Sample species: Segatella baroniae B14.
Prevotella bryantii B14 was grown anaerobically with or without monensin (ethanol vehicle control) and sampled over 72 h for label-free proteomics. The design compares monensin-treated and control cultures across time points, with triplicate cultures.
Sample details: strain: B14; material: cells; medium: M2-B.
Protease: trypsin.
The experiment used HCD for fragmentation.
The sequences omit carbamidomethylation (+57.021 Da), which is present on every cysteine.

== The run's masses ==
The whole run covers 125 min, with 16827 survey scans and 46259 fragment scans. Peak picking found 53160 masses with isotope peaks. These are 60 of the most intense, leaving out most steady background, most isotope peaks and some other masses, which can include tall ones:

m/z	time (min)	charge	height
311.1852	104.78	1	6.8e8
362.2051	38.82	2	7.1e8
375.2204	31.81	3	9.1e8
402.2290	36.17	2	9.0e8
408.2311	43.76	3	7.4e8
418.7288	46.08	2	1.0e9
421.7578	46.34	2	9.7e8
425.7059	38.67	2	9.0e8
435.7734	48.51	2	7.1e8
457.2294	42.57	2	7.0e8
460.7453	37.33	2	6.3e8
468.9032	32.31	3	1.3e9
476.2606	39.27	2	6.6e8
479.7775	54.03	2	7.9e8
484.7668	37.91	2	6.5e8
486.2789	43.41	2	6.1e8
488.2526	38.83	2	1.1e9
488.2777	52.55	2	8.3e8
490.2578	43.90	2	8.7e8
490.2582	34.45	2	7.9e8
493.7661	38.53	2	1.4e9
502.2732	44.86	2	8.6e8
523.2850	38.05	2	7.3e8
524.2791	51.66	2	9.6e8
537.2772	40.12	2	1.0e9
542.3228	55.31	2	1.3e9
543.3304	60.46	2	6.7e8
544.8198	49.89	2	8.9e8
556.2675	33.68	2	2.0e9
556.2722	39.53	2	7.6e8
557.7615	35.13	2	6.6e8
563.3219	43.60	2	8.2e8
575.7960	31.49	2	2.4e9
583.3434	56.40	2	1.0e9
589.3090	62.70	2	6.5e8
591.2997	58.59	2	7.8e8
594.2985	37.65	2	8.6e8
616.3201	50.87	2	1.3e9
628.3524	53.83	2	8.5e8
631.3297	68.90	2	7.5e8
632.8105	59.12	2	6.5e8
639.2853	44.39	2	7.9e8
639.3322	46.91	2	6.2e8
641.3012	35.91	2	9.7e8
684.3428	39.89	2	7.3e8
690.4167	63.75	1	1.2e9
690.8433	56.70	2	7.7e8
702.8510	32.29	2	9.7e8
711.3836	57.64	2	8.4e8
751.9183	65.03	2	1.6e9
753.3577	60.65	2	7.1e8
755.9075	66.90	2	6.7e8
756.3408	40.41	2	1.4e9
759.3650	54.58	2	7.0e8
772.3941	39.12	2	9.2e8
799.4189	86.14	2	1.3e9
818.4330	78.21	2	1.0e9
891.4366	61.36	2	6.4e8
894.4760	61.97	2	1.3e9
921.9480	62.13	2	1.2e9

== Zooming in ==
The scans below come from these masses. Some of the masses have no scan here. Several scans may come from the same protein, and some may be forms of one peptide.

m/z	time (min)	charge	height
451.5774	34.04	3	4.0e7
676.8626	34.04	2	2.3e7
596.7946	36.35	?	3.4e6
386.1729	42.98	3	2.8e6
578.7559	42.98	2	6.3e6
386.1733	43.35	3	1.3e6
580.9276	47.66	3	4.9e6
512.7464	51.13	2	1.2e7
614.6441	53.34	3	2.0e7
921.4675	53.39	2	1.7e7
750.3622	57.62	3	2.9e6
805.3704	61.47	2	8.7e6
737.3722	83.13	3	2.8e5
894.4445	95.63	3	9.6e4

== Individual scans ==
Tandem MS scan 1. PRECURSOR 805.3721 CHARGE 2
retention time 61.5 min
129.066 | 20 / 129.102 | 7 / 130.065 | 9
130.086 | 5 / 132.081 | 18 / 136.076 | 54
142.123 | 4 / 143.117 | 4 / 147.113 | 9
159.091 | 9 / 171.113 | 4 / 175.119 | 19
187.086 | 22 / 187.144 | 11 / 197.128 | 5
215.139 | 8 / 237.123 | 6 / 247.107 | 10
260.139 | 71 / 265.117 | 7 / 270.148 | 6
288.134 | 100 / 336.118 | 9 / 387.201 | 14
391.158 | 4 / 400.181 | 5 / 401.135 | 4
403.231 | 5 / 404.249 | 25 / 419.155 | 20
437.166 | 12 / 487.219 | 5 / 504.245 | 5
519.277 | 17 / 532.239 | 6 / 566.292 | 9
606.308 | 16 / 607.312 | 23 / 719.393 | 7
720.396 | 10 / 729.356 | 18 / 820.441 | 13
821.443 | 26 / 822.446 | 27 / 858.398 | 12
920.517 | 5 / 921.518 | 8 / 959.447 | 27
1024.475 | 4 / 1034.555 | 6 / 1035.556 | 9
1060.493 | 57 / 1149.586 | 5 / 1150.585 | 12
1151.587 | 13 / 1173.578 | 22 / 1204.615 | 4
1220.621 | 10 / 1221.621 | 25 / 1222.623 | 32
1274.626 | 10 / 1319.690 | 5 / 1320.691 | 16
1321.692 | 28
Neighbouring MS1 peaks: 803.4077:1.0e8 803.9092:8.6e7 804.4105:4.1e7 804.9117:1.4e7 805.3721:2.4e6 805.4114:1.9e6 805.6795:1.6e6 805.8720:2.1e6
Peptide candidates:
* GDYTLTTEYYIDR | secure, 99%
Source protein: Alpha-2-macroglobulin family N-region (PBR_0909, D8DVA9, Segatella baroniae)
Annotation: 136.08 [imm Y], 175.12 [y(1)], 336.12 [b(3)], 403.23 [y(3)], 419.16 [b(4)-H2O], 437.17 [b(4)], 532.24 [b(5)-H2O], 566.29 [y(4)], 729.36 [y(5)], 858.40 [y(6)], 959.45 [y(7)], 1060.49 [y(8)], 1173.58 [y(9)], 1274.63 [y(10)]

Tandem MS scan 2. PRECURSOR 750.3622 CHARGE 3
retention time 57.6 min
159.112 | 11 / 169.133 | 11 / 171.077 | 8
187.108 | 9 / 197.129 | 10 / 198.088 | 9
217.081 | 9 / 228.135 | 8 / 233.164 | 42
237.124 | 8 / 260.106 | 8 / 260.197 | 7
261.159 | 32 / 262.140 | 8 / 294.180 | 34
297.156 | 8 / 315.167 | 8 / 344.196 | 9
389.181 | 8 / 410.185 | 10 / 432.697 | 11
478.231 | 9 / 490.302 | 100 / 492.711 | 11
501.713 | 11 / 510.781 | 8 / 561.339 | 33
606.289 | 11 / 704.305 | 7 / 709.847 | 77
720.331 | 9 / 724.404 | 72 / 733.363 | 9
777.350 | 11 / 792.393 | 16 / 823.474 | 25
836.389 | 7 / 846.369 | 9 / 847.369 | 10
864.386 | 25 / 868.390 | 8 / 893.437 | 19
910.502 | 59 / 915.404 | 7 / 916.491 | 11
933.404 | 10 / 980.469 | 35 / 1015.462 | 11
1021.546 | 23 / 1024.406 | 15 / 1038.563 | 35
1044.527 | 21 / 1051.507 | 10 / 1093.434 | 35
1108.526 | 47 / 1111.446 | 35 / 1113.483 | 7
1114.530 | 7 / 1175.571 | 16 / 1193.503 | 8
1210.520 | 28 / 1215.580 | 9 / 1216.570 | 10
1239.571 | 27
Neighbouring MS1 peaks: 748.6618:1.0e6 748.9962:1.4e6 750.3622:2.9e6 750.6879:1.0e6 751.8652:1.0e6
Peptide candidates:
* KGEYQNGSCSVQSVYAPVFK with an M+1 precursor | secure, 99%
Source protein: Alpha-2-macroglobulin family N-region (PBR_0909, D8DVA9, Segatella baroniae)
Annotation: 159.11 [SV-CO internal], 187.11 [SV internal], 197.13 [y(3)^2], 228.14 [VQ internal], 294.18 [y(2)], 297.16 [b(3)-H2O], 315.17 [b(3)], 344.20 [PVF internal], 389.18 [b(7)^2], 432.70 [b(8)^2], 478.23 [b(4)], 490.30 [y(4)], 510.78 [y(9)-H2O^2], 561.34 [y(5)], 606.29 [b(5)], 704.31 [b(13)-H2O^2], 720.33 [b(6)], 724.40 [y(6)], 777.35 [b(7)], 823.47 [y(7)], 836.39 [a(8)], 846.37 [b(8)-H2O], 847.37 [b(8)-H2O+i], 864.39 [b(8)], 910.50 [y(8)], 1021.55 [y(9)-NH3], 1024.41 [b(9)], 1038.56 [y(9)], 1093.43 [b(10)-H2O], 1111.45 [b(10)], 1210.52 [b(11)]

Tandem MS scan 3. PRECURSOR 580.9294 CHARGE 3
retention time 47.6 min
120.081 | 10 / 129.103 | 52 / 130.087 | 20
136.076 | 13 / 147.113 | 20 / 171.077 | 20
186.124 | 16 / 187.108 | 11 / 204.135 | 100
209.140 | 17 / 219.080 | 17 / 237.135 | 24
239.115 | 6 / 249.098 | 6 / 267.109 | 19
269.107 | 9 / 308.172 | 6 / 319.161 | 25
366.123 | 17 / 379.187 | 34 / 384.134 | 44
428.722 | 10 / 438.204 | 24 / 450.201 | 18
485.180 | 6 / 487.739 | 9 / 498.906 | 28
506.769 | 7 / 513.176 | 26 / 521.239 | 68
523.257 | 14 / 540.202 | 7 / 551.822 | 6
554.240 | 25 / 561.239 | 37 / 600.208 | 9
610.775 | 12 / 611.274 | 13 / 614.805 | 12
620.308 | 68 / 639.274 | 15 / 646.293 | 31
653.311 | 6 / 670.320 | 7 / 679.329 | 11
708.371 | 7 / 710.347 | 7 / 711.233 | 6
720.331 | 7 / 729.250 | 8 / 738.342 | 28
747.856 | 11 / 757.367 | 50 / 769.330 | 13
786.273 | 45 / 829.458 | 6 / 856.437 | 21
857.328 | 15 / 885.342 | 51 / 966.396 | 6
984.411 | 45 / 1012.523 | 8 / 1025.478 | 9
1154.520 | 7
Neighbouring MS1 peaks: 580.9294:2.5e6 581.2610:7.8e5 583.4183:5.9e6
Peptide candidates:
* DMHESEGVVHVAMDGK | secure, 99%
Source protein: Alpha-2-macroglobulin family N-region (PBR_0909, D8DVA9, Segatella baroniae)
Annotation: 129.10 [y(1)-H2O], 130.09 [y(1)-NH3], 147.11 [y(1)], 186.12 [y(2)-H2O], 187.11 [y(2)-NH3], 204.14 [y(2)], 209.14 [VH-CO internal], 219.08 [a(2)], 237.14 [VH internal], 239.12 [HE-CO internal], 249.10 [HE-H2O internal], 267.11 [HE internal], 269.11 [MH internal], 308.17 [HVA internal], 319.16 [y(3)], 366.12 [b(3)-H2O], 379.19 [y(7)^2], 384.13 [b(3)], 428.72 [y(8)^2], 450.20 [y(4)], 485.18 [a(4)], 498.91 [y(14)^3], 506.77 [y(10)^2], 513.18 [b(4)], 521.24 [y(5)], 561.24 [b(10)^2], 600.21 [b(5)], 610.78 [b(11)^2], 611.27 [b(11)^2+i], 614.81 [y(12)^2], 620.31 [y(6)], 646.29 [b(12)^2], 670.32 [y(13)-H2O^2], 679.33 [y(13)^2], 729.25 [b(6)], 747.86 [y(14)^2], 757.37 [y(7)], 769.33 [b(14)^2], 786.27 [b(7)], 856.44 [y(8)], 885.34 [b(8)], 966.40 [b(9)-H2O], 984.41 [b(9)], 1012.52 [y(10)]

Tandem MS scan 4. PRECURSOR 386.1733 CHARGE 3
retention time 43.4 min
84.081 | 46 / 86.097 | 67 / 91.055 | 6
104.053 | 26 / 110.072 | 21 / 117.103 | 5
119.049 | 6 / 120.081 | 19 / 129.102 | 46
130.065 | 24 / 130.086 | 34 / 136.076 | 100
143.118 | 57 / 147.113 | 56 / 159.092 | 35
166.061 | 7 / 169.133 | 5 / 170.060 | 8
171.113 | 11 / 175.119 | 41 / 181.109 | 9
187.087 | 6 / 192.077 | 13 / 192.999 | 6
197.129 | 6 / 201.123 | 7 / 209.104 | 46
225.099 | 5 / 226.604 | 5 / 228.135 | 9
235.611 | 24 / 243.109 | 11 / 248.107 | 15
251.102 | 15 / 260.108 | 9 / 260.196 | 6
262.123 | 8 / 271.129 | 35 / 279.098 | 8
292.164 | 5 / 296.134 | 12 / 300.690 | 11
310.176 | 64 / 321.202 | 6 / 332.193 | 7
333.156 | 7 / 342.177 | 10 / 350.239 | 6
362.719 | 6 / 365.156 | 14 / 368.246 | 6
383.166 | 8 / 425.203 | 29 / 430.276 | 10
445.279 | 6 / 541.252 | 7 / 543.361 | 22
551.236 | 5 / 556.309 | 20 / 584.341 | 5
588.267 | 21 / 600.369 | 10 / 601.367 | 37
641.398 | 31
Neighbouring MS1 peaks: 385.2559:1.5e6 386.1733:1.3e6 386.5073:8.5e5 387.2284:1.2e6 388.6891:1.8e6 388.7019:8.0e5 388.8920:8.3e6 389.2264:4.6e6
Peptide candidates:
* AHSSWYDYK | secure, 99%
Source protein: Alpha-2-macroglobulin family N-region (PBR_0909, D8DVA9, Segatella baroniae)
Annotation: 84.08 [imm K-NH3], 110.07 [imm H], 129.10 [y(1)-H2O], 130.09 [y(1)-NH3], 136.08 [imm Y], 147.11 [y(1)], 159.09 [imm W], 181.11 [a(2)], 209.10 [b(2)], 292.16 [y(2)-H2O], 296.13 [b(3)], 310.18 [y(2)], 365.16 [b(4)-H2O], 383.17 [b(4)], 425.20 [y(3)], 551.24 [b(5)-H2O], 588.27 [y(4)]

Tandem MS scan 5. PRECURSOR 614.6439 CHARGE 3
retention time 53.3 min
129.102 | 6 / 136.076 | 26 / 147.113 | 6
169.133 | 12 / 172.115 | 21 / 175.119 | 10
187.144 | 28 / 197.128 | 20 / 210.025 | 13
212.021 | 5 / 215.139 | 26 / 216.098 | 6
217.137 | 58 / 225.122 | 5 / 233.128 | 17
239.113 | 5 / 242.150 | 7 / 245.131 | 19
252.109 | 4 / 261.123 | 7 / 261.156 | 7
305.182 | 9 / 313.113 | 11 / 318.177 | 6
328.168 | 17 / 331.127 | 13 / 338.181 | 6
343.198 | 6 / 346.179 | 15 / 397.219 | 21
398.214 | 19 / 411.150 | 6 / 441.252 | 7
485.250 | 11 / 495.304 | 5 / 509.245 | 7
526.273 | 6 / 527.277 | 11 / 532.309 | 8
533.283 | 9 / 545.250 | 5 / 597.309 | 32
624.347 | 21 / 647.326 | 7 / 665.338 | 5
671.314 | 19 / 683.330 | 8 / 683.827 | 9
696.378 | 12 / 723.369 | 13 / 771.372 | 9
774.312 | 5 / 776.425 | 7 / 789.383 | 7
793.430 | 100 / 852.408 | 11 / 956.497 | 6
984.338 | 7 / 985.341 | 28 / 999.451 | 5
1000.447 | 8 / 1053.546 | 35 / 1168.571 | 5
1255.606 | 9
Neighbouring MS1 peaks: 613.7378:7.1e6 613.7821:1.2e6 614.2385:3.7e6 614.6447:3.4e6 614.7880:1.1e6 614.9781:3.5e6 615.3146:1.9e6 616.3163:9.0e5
Peptide candidates:
* MLTIQSDPYPVAQHNK | secure, 99%
Source protein: Alpha-2-macroglobulin family N-region (PBR_0909, D8DVA9, Segatella baroniae)
Annotation: 129.10 [y(1)-H2O], 136.08 [imm Y], 147.11 [y(1)], 169.13 [PV-CO internal], 187.14 [LT-CO internal], 197.13 [PV internal], 215.14 [LT internal], 216.10 [QS internal], 217.14 [a(2)], 233.13 [PY-CO internal], 242.15 [IQ internal], 245.13 [b(2)], 252.11 [HN internal], 261.12 [PY internal], 261.16 [y(2)], 313.11 [QSD-H2O internal], 328.17 [b(3)-H2O], 331.13 [QSD internal], 343.20 [TIQ internal], 346.18 [b(3)], 397.22 [y(7)^2], 398.21 [y(3)], 441.25 [b(4)-H2O], 509.25 [y(4)-NH3], 526.27 [y(4)], 527.28 [y(9)^2], 533.28 [PVAQH internal], 597.31 [y(5)], 647.33 [PVAQHN internal], 683.33 [y(12)-H2O^2], 683.83 [y(12)-NH3^2], 696.38 [y(6)], 771.37 [b(7)-H2O], 789.38 [b(7)], 793.43 [y(7)], 956.50 [y(8)], 1053.55 [y(9)], 1168.57 [y(10)], 1255.61 [y(11)]

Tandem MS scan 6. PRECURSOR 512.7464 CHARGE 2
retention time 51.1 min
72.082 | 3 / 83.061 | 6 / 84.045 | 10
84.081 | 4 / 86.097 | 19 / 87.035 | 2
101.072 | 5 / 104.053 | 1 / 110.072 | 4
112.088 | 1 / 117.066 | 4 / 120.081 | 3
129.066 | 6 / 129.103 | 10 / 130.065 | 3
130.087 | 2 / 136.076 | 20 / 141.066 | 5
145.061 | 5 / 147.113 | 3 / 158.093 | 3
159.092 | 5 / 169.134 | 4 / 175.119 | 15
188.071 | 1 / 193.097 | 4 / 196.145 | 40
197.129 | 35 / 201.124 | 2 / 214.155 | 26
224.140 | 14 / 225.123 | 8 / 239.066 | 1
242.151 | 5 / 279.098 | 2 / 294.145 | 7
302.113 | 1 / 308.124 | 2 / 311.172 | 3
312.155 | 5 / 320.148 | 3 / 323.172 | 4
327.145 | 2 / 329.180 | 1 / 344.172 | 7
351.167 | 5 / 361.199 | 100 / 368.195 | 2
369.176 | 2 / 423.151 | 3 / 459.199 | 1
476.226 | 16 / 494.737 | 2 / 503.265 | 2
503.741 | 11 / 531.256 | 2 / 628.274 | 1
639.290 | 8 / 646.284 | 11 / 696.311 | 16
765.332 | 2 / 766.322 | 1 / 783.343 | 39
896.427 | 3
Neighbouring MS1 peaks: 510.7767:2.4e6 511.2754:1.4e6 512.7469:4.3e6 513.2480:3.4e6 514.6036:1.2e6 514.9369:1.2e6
Peptide candidates:
* QLSGYDWR | secure, 99%
Source protein: Alpha-2-macroglobulin family N-region (PBR_0909, D8DVA9, Segatella baroniae)
Annotation: 84.05 [imm Q-NH3], 86.10 [imm L/I], 101.07 [a(1)], 112.09 [imm R-NH3], 117.07 [SG-CO internal], 136.08 [imm Y], 145.06 [SG internal], 158.09 [y(1)-NH3], 159.09 [imm W], 175.12 [y(1)], 201.12 [LS internal], 214.16 [a(2)], 224.14 [b(2)-H2O], 225.12 [b(2)-NH3], 242.15 [b(2)], 279.10 [YD internal], 302.11 [DW internal], 308.12 [SGY internal], 311.17 [b(3)-H2O], 312.16 [b(3)-NH3], 320.15 [y(4)^2], 329.18 [b(3)], 344.17 [y(2)-NH3], 361.20 [y(2)], 368.20 [b(4)-H2O], 369.18 [b(4)-NH3], 423.15 [SGYD internal], 459.20 [y(3)-NH3], 476.23 [y(3)], 503.74 [precursor-H2O^2], 531.26 [b(5)-H2O], 639.29 [y(4)], 646.28 [b(6)-H2O], 696.31 [y(5)], 765.33 [y(6)-H2O], 766.32 [y(6)-NH3], 783.34 [y(6)], 896.43 [y(7)]

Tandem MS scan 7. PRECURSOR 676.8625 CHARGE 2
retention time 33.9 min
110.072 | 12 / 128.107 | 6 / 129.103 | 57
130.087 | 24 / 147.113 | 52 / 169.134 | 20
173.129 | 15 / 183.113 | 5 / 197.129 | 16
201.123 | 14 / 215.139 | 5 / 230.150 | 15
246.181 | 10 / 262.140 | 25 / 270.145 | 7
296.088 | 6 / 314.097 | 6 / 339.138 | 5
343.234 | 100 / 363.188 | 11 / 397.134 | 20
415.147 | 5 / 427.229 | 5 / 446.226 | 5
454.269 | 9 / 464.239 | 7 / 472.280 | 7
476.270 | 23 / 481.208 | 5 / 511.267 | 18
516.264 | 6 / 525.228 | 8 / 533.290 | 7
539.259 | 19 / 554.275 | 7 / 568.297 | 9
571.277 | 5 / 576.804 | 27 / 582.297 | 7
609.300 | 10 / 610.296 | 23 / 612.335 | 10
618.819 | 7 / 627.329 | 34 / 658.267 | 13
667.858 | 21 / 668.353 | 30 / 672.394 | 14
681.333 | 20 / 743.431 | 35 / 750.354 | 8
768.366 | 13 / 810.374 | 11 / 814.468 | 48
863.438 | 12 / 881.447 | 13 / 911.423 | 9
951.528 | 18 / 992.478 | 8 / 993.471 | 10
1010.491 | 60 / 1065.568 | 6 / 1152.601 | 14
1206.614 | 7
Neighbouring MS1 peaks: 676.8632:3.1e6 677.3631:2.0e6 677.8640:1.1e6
Peptide candidates:
* VTSNHAASLEPVK | secure, 99%
Source protein: Alpha-2-macroglobulin family N-region (PBR_0909, D8DVA9, Segatella baroniae)
Annotation: 110.07 [imm H], 129.10 [y(1)-H2O], 130.09 [y(1)-NH3], 147.11 [y(1)], 169.13 [PV-CO internal], 173.13 [a(2)], 183.11 [b(2)-H2O], 197.13 [PV internal], 201.12 [b(2)], 246.18 [y(2)], 270.15 [b(3)-H2O], 343.23 [y(3)], 454.27 [y(4)-H2O], 472.28 [y(4)], 476.27 [y(9)^2], 511.27 [a(5)], 533.29 [y(10)^2], 539.26 [b(5)], 554.28 [b(11)^2], 568.30 [y(11)-NH3^2], 576.80 [y(11)^2], 582.30 [a(6)], 610.30 [b(6)], 618.82 [y(12)-NH3^2], 627.33 [y(12)^2], 667.86 [precursor-H2O^2], 668.35 [precursor-NH3^2], 672.39 [y(6)], 681.33 [b(7)], 743.43 [y(7)], 750.35 [b(8)-H2O], 768.37 [b(8)], 814.47 [y(8)], 863.44 [b(9)-H2O], 881.45 [b(9)], 951.53 [y(9)], 992.48 [b(10)-H2O], 993.47 [b(10)-NH3], 1010.49 [b(10)], 1065.57 [y(10)], 1152.60 [y(11)], 1206.61 [b(12)]

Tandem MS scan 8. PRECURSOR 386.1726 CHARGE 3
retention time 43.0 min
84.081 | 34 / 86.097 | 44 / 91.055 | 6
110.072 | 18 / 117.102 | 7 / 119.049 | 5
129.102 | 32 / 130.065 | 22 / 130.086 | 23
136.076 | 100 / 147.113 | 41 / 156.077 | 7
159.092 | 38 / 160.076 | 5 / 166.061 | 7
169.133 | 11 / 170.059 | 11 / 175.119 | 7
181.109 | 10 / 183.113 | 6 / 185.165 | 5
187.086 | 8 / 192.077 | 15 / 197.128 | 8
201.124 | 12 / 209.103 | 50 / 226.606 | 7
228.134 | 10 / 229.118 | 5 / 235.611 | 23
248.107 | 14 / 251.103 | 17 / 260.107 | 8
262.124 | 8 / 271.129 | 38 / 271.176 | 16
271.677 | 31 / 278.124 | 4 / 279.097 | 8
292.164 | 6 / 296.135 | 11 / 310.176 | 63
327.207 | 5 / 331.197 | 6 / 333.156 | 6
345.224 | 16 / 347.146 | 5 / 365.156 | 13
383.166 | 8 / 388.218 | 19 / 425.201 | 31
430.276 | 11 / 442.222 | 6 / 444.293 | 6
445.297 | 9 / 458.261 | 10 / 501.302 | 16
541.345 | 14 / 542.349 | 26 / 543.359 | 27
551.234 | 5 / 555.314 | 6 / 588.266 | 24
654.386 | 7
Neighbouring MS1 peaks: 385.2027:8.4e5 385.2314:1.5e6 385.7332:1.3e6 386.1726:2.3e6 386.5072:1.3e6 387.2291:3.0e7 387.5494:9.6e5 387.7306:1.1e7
Same precursor as scan 4 and at about the same time. The peaks in common include that scan's b(2), b(3), b(4), y(1), y(2), y(3) and y(4).
Peptide candidates:
* AHSSWYDYK | secure, 99%
Source protein: Alpha-2-macroglobulin family N-region (PBR_0909, D8DVA9, Segatella baroniae)
Annotation: 84.08 [imm K-NH3], 110.07 [imm H], 129.10 [y(1)-H2O], 130.09 [y(1)-NH3], 136.08 [imm Y], 147.11 [y(1)], 159.09 [imm W], 181.11 [a(2)], 209.10 [b(2)], 251.10 [YD-CO internal], 278.12 [b(3)-H2O], 279.10 [YD internal], 292.16 [y(2)-H2O], 296.14 [b(3)], 310.18 [y(2)], 365.16 [b(4)-H2O], 383.17 [b(4)], 425.20 [y(3)], 551.23 [b(5)-H2O], 588.27 [y(4)]

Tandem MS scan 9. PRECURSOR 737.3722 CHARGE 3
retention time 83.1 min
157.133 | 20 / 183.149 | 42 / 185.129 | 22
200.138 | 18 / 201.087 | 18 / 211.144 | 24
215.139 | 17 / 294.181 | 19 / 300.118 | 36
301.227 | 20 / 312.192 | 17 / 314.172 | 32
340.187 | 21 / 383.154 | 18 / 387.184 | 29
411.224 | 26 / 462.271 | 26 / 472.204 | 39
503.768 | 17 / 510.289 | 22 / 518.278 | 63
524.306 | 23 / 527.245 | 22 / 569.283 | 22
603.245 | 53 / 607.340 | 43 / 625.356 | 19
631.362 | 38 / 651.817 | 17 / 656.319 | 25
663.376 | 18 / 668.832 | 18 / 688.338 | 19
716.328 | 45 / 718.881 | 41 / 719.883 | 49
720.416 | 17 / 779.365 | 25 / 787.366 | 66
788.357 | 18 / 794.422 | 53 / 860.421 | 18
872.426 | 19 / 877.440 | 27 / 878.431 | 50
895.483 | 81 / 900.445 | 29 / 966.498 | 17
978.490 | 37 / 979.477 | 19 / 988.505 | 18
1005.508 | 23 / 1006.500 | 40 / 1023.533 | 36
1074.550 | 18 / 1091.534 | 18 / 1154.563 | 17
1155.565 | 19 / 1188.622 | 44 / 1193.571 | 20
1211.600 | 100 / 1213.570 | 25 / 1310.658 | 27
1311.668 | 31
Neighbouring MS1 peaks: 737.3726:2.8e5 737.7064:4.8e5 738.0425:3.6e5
Peptide candidates:
* IAPSDTAMLVGMQTYLLEEK | secure, 99%
Source protein: Alpha-2-macroglobulin family N-region (PBR_0909, D8DVA9, Segatella baroniae)
Annotation: 157.13 [a(2)], 185.13 [b(2)], 300.12 [PSD internal], 387.18 [y(3)-H2O], 472.20 [PSDTA internal], 518.28 [y(4)], 569.28 [y(9)-NH3^2], 603.25 [PSDTAM internal], 631.36 [y(5)], 656.32 [b(7)], 787.37 [b(8)], 794.42 [y(6)], 878.43 [y(7)-NH3], 895.48 [y(7)], 900.45 [b(9)], 1005.51 [y(8)-H2O], 1006.50 [y(8)-NH3], 1023.53 [y(8)], 1154.56 [y(9)], 1155.57 [y(9)+i], 1193.57 [y(10)-H2O], 1211.60 [y(10)], 1310.66 [y(11)], 1311.67 [y(11)+i]

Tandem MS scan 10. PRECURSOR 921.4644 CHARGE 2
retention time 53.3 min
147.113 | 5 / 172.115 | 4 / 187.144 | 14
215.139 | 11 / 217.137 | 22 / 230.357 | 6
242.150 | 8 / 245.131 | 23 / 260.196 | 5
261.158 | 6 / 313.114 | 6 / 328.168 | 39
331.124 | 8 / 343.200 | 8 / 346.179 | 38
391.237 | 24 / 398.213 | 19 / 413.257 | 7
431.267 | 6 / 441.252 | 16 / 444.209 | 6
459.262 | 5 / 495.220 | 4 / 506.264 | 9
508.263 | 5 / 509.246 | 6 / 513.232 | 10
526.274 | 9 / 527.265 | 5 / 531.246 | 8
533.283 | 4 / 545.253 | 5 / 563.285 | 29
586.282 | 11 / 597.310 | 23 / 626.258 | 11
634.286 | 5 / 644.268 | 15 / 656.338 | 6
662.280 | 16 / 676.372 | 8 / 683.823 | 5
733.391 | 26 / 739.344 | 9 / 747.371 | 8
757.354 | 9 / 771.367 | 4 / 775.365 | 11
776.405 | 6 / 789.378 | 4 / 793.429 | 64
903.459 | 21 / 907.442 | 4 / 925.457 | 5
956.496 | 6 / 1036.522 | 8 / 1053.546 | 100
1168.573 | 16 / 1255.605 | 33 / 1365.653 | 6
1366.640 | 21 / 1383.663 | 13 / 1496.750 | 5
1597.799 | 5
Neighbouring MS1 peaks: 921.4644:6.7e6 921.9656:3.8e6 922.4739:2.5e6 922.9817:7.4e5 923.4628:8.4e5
The same neutral mass as scan 5, at another charge and at about the same time. Recurring here: that scan's y(3), y(4), y(5), y(7), y(8), y(9), y(10) and y(11).
Peptide candidates:
* MLTIQSDPYPVAQHNK | secure, 99%
Source protein: Alpha-2-macroglobulin family N-region (PBR_0909, D8DVA9, Segatella baroniae)
Annotation: 147.11 [y(1)], 187.14 [LT-CO internal], 215.14 [LT internal], 217.14 [a(2)], 242.15 [IQ internal], 245.13 [b(2)], 261.16 [y(2)], 313.11 [QSD-H2O internal], 328.17 [b(3)-H2O], 331.12 [QSD internal], 343.20 [TIQ internal], 346.18 [b(3)], 398.21 [y(3)], 431.27 [a(4)], 441.25 [b(4)-H2O], 444.21 [IQSD internal], 459.26 [b(4)], 508.26 [y(4)-H2O], 509.25 [y(4)-NH3], 526.27 [y(4)], 533.28 [PVAQH internal], 597.31 [y(5)], 656.34 [b(6)-H2O], 683.82 [y(12)-NH3^2], 771.37 [b(7)-H2O], 776.41 [y(7)-NH3], 789.38 [b(7)], 793.43 [y(7)], 956.50 [y(8)], 1036.52 [y(9)-NH3], 1053.55 [y(9)], 1168.57 [y(10)], 1255.61 [y(11)], 1365.65 [y(12)-H2O], 1366.64 [y(12)-NH3], 1383.66 [y(12)], 1496.75 [y(13)], 1597.80 [y(14)]

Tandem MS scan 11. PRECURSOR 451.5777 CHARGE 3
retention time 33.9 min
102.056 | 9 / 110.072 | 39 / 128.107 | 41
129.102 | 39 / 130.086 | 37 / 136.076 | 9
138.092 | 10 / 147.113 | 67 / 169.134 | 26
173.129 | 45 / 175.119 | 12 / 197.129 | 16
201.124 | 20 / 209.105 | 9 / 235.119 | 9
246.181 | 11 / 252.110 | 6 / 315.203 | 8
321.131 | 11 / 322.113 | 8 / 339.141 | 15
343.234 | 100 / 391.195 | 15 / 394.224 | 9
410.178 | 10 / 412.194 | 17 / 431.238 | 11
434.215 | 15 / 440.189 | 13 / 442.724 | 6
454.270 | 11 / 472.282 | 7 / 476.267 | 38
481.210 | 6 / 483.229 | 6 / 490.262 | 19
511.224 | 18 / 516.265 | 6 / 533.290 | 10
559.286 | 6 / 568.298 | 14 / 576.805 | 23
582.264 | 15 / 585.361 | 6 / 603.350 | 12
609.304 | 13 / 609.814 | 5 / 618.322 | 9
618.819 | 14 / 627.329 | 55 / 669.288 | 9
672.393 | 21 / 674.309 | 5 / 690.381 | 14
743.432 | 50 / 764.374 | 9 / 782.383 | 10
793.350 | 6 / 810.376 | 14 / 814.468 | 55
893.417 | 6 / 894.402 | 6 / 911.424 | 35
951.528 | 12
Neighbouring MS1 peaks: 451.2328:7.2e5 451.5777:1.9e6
Same neutral mass as scan 7, in a different charge state and at about the same time. Recurring here: that scan's y(6), y(7), y(8), y(9), y(9)^2, y(10)^2, y(11)^2 and y(12)^2.
Peptide candidates:
* VTSNHAASLEPVK | secure, 99%
Source protein: Alpha-2-macroglobulin family N-region (PBR_0909, D8DVA9, Segatella baroniae)
Annotation: 102.06 [imm E], 110.07 [imm H], 129.10 [y(1)-H2O], 130.09 [y(1)-NH3], 147.11 [y(1)], 169.13 [PV-CO internal], 173.13 [a(2)], 197.13 [PV internal], 201.12 [b(2)], 209.11 [HA internal], 246.18 [y(2)], 252.11 [NH internal], 321.13 [SNH-H2O internal], 339.14 [SNH internal], 343.23 [y(3)], 410.18 [SNHA internal], 440.19 [TSNH internal], 454.27 [y(4)-H2O], 472.28 [y(4)], 476.27 [y(9)^2], 533.29 [y(10)^2], 576.81 [y(11)^2], 585.36 [y(5)], 618.32 [y(12)-H2O^2], 618.82 [y(12)-NH3^2], 627.33 [y(12)^2], 672.39 [y(6)], 743.43 [y(7)], 814.47 [y(8)], 951.53 [y(9)]

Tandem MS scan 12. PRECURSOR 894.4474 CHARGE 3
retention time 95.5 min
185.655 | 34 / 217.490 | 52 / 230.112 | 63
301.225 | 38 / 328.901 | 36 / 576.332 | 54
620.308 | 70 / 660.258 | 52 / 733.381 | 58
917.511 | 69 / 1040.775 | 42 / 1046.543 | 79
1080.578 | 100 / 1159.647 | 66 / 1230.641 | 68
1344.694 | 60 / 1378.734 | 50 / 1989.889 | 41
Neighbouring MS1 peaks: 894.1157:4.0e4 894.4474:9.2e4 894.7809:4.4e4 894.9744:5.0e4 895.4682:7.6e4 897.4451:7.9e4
Peptide candidates:
* TQEWDTQINSVNAIYALLLDNMK with an M+1 precursor | probable, 85%
Source protein: Alpha-2-macroglobulin family N-region (PBR_0909, D8DVA9, Segatella baroniae)
Annotation: 230.11 [b(2)], 620.31 [y(5)], 660.26 [b(5)], 733.38 [y(6)], 917.51 [y(8)], 1080.58 [y(9)], 1378.73 [y(12)]

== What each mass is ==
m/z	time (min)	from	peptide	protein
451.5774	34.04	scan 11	VTSNHAASLEPVK	Alpha-2-macroglobulin family N-region (D8DVA9)
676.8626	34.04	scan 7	VTSNHAASLEPVK	Alpha-2-macroglobulin family N-region (D8DVA9)
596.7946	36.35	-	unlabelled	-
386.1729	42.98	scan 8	AHSSWYDYK	Alpha-2-macroglobulin family N-region (D8DVA9)
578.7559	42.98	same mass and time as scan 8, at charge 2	AHSSWYDYK	Alpha-2-macroglobulin family N-region (D8DVA9)
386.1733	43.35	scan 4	AHSSWYDYK	Alpha-2-macroglobulin family N-region (D8DVA9)
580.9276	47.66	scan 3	DMHESEGVVHVAMDGK	Alpha-2-macroglobulin family N-region (D8DVA9)
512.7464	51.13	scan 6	QLSGYDWR	Alpha-2-macroglobulin family N-region (D8DVA9)
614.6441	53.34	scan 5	MLTIQSDPYPVAQHNK	Alpha-2-macroglobulin family N-region (D8DVA9)
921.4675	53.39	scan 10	MLTIQSDPYPVAQHNK	Alpha-2-macroglobulin family N-region (D8DVA9)
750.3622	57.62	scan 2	KGEYQNGSCSVQSVYAPVFK with an M+1 precursor	Alpha-2-macroglobulin family N-region (D8DVA9)
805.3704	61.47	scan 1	GDYTLTTEYYIDR	Alpha-2-macroglobulin family N-region (D8DVA9)
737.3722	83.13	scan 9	IAPSDTAMLVGMQTYLLEEK	Alpha-2-macroglobulin family N-region (D8DVA9)
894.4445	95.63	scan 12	TQEWDTQINSVNAIYALLLDNMK with an M+1 precursor	Alpha-2-macroglobulin family N-region (D8DVA9)

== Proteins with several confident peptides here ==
- Scans 1, 2, 3, 4, 5, 6, 7, 8, 9, 10, 11 and 12: 9 peptides of Alpha-2-macroglobulin family N-region (PBR_0909, D8DVA9, Segatella baroniae). These scans cover residues 1630-1638, 1652-1671, 1673-1711, 1736-1751, 1819-1839 and 1861-1893 of its 1899 residues.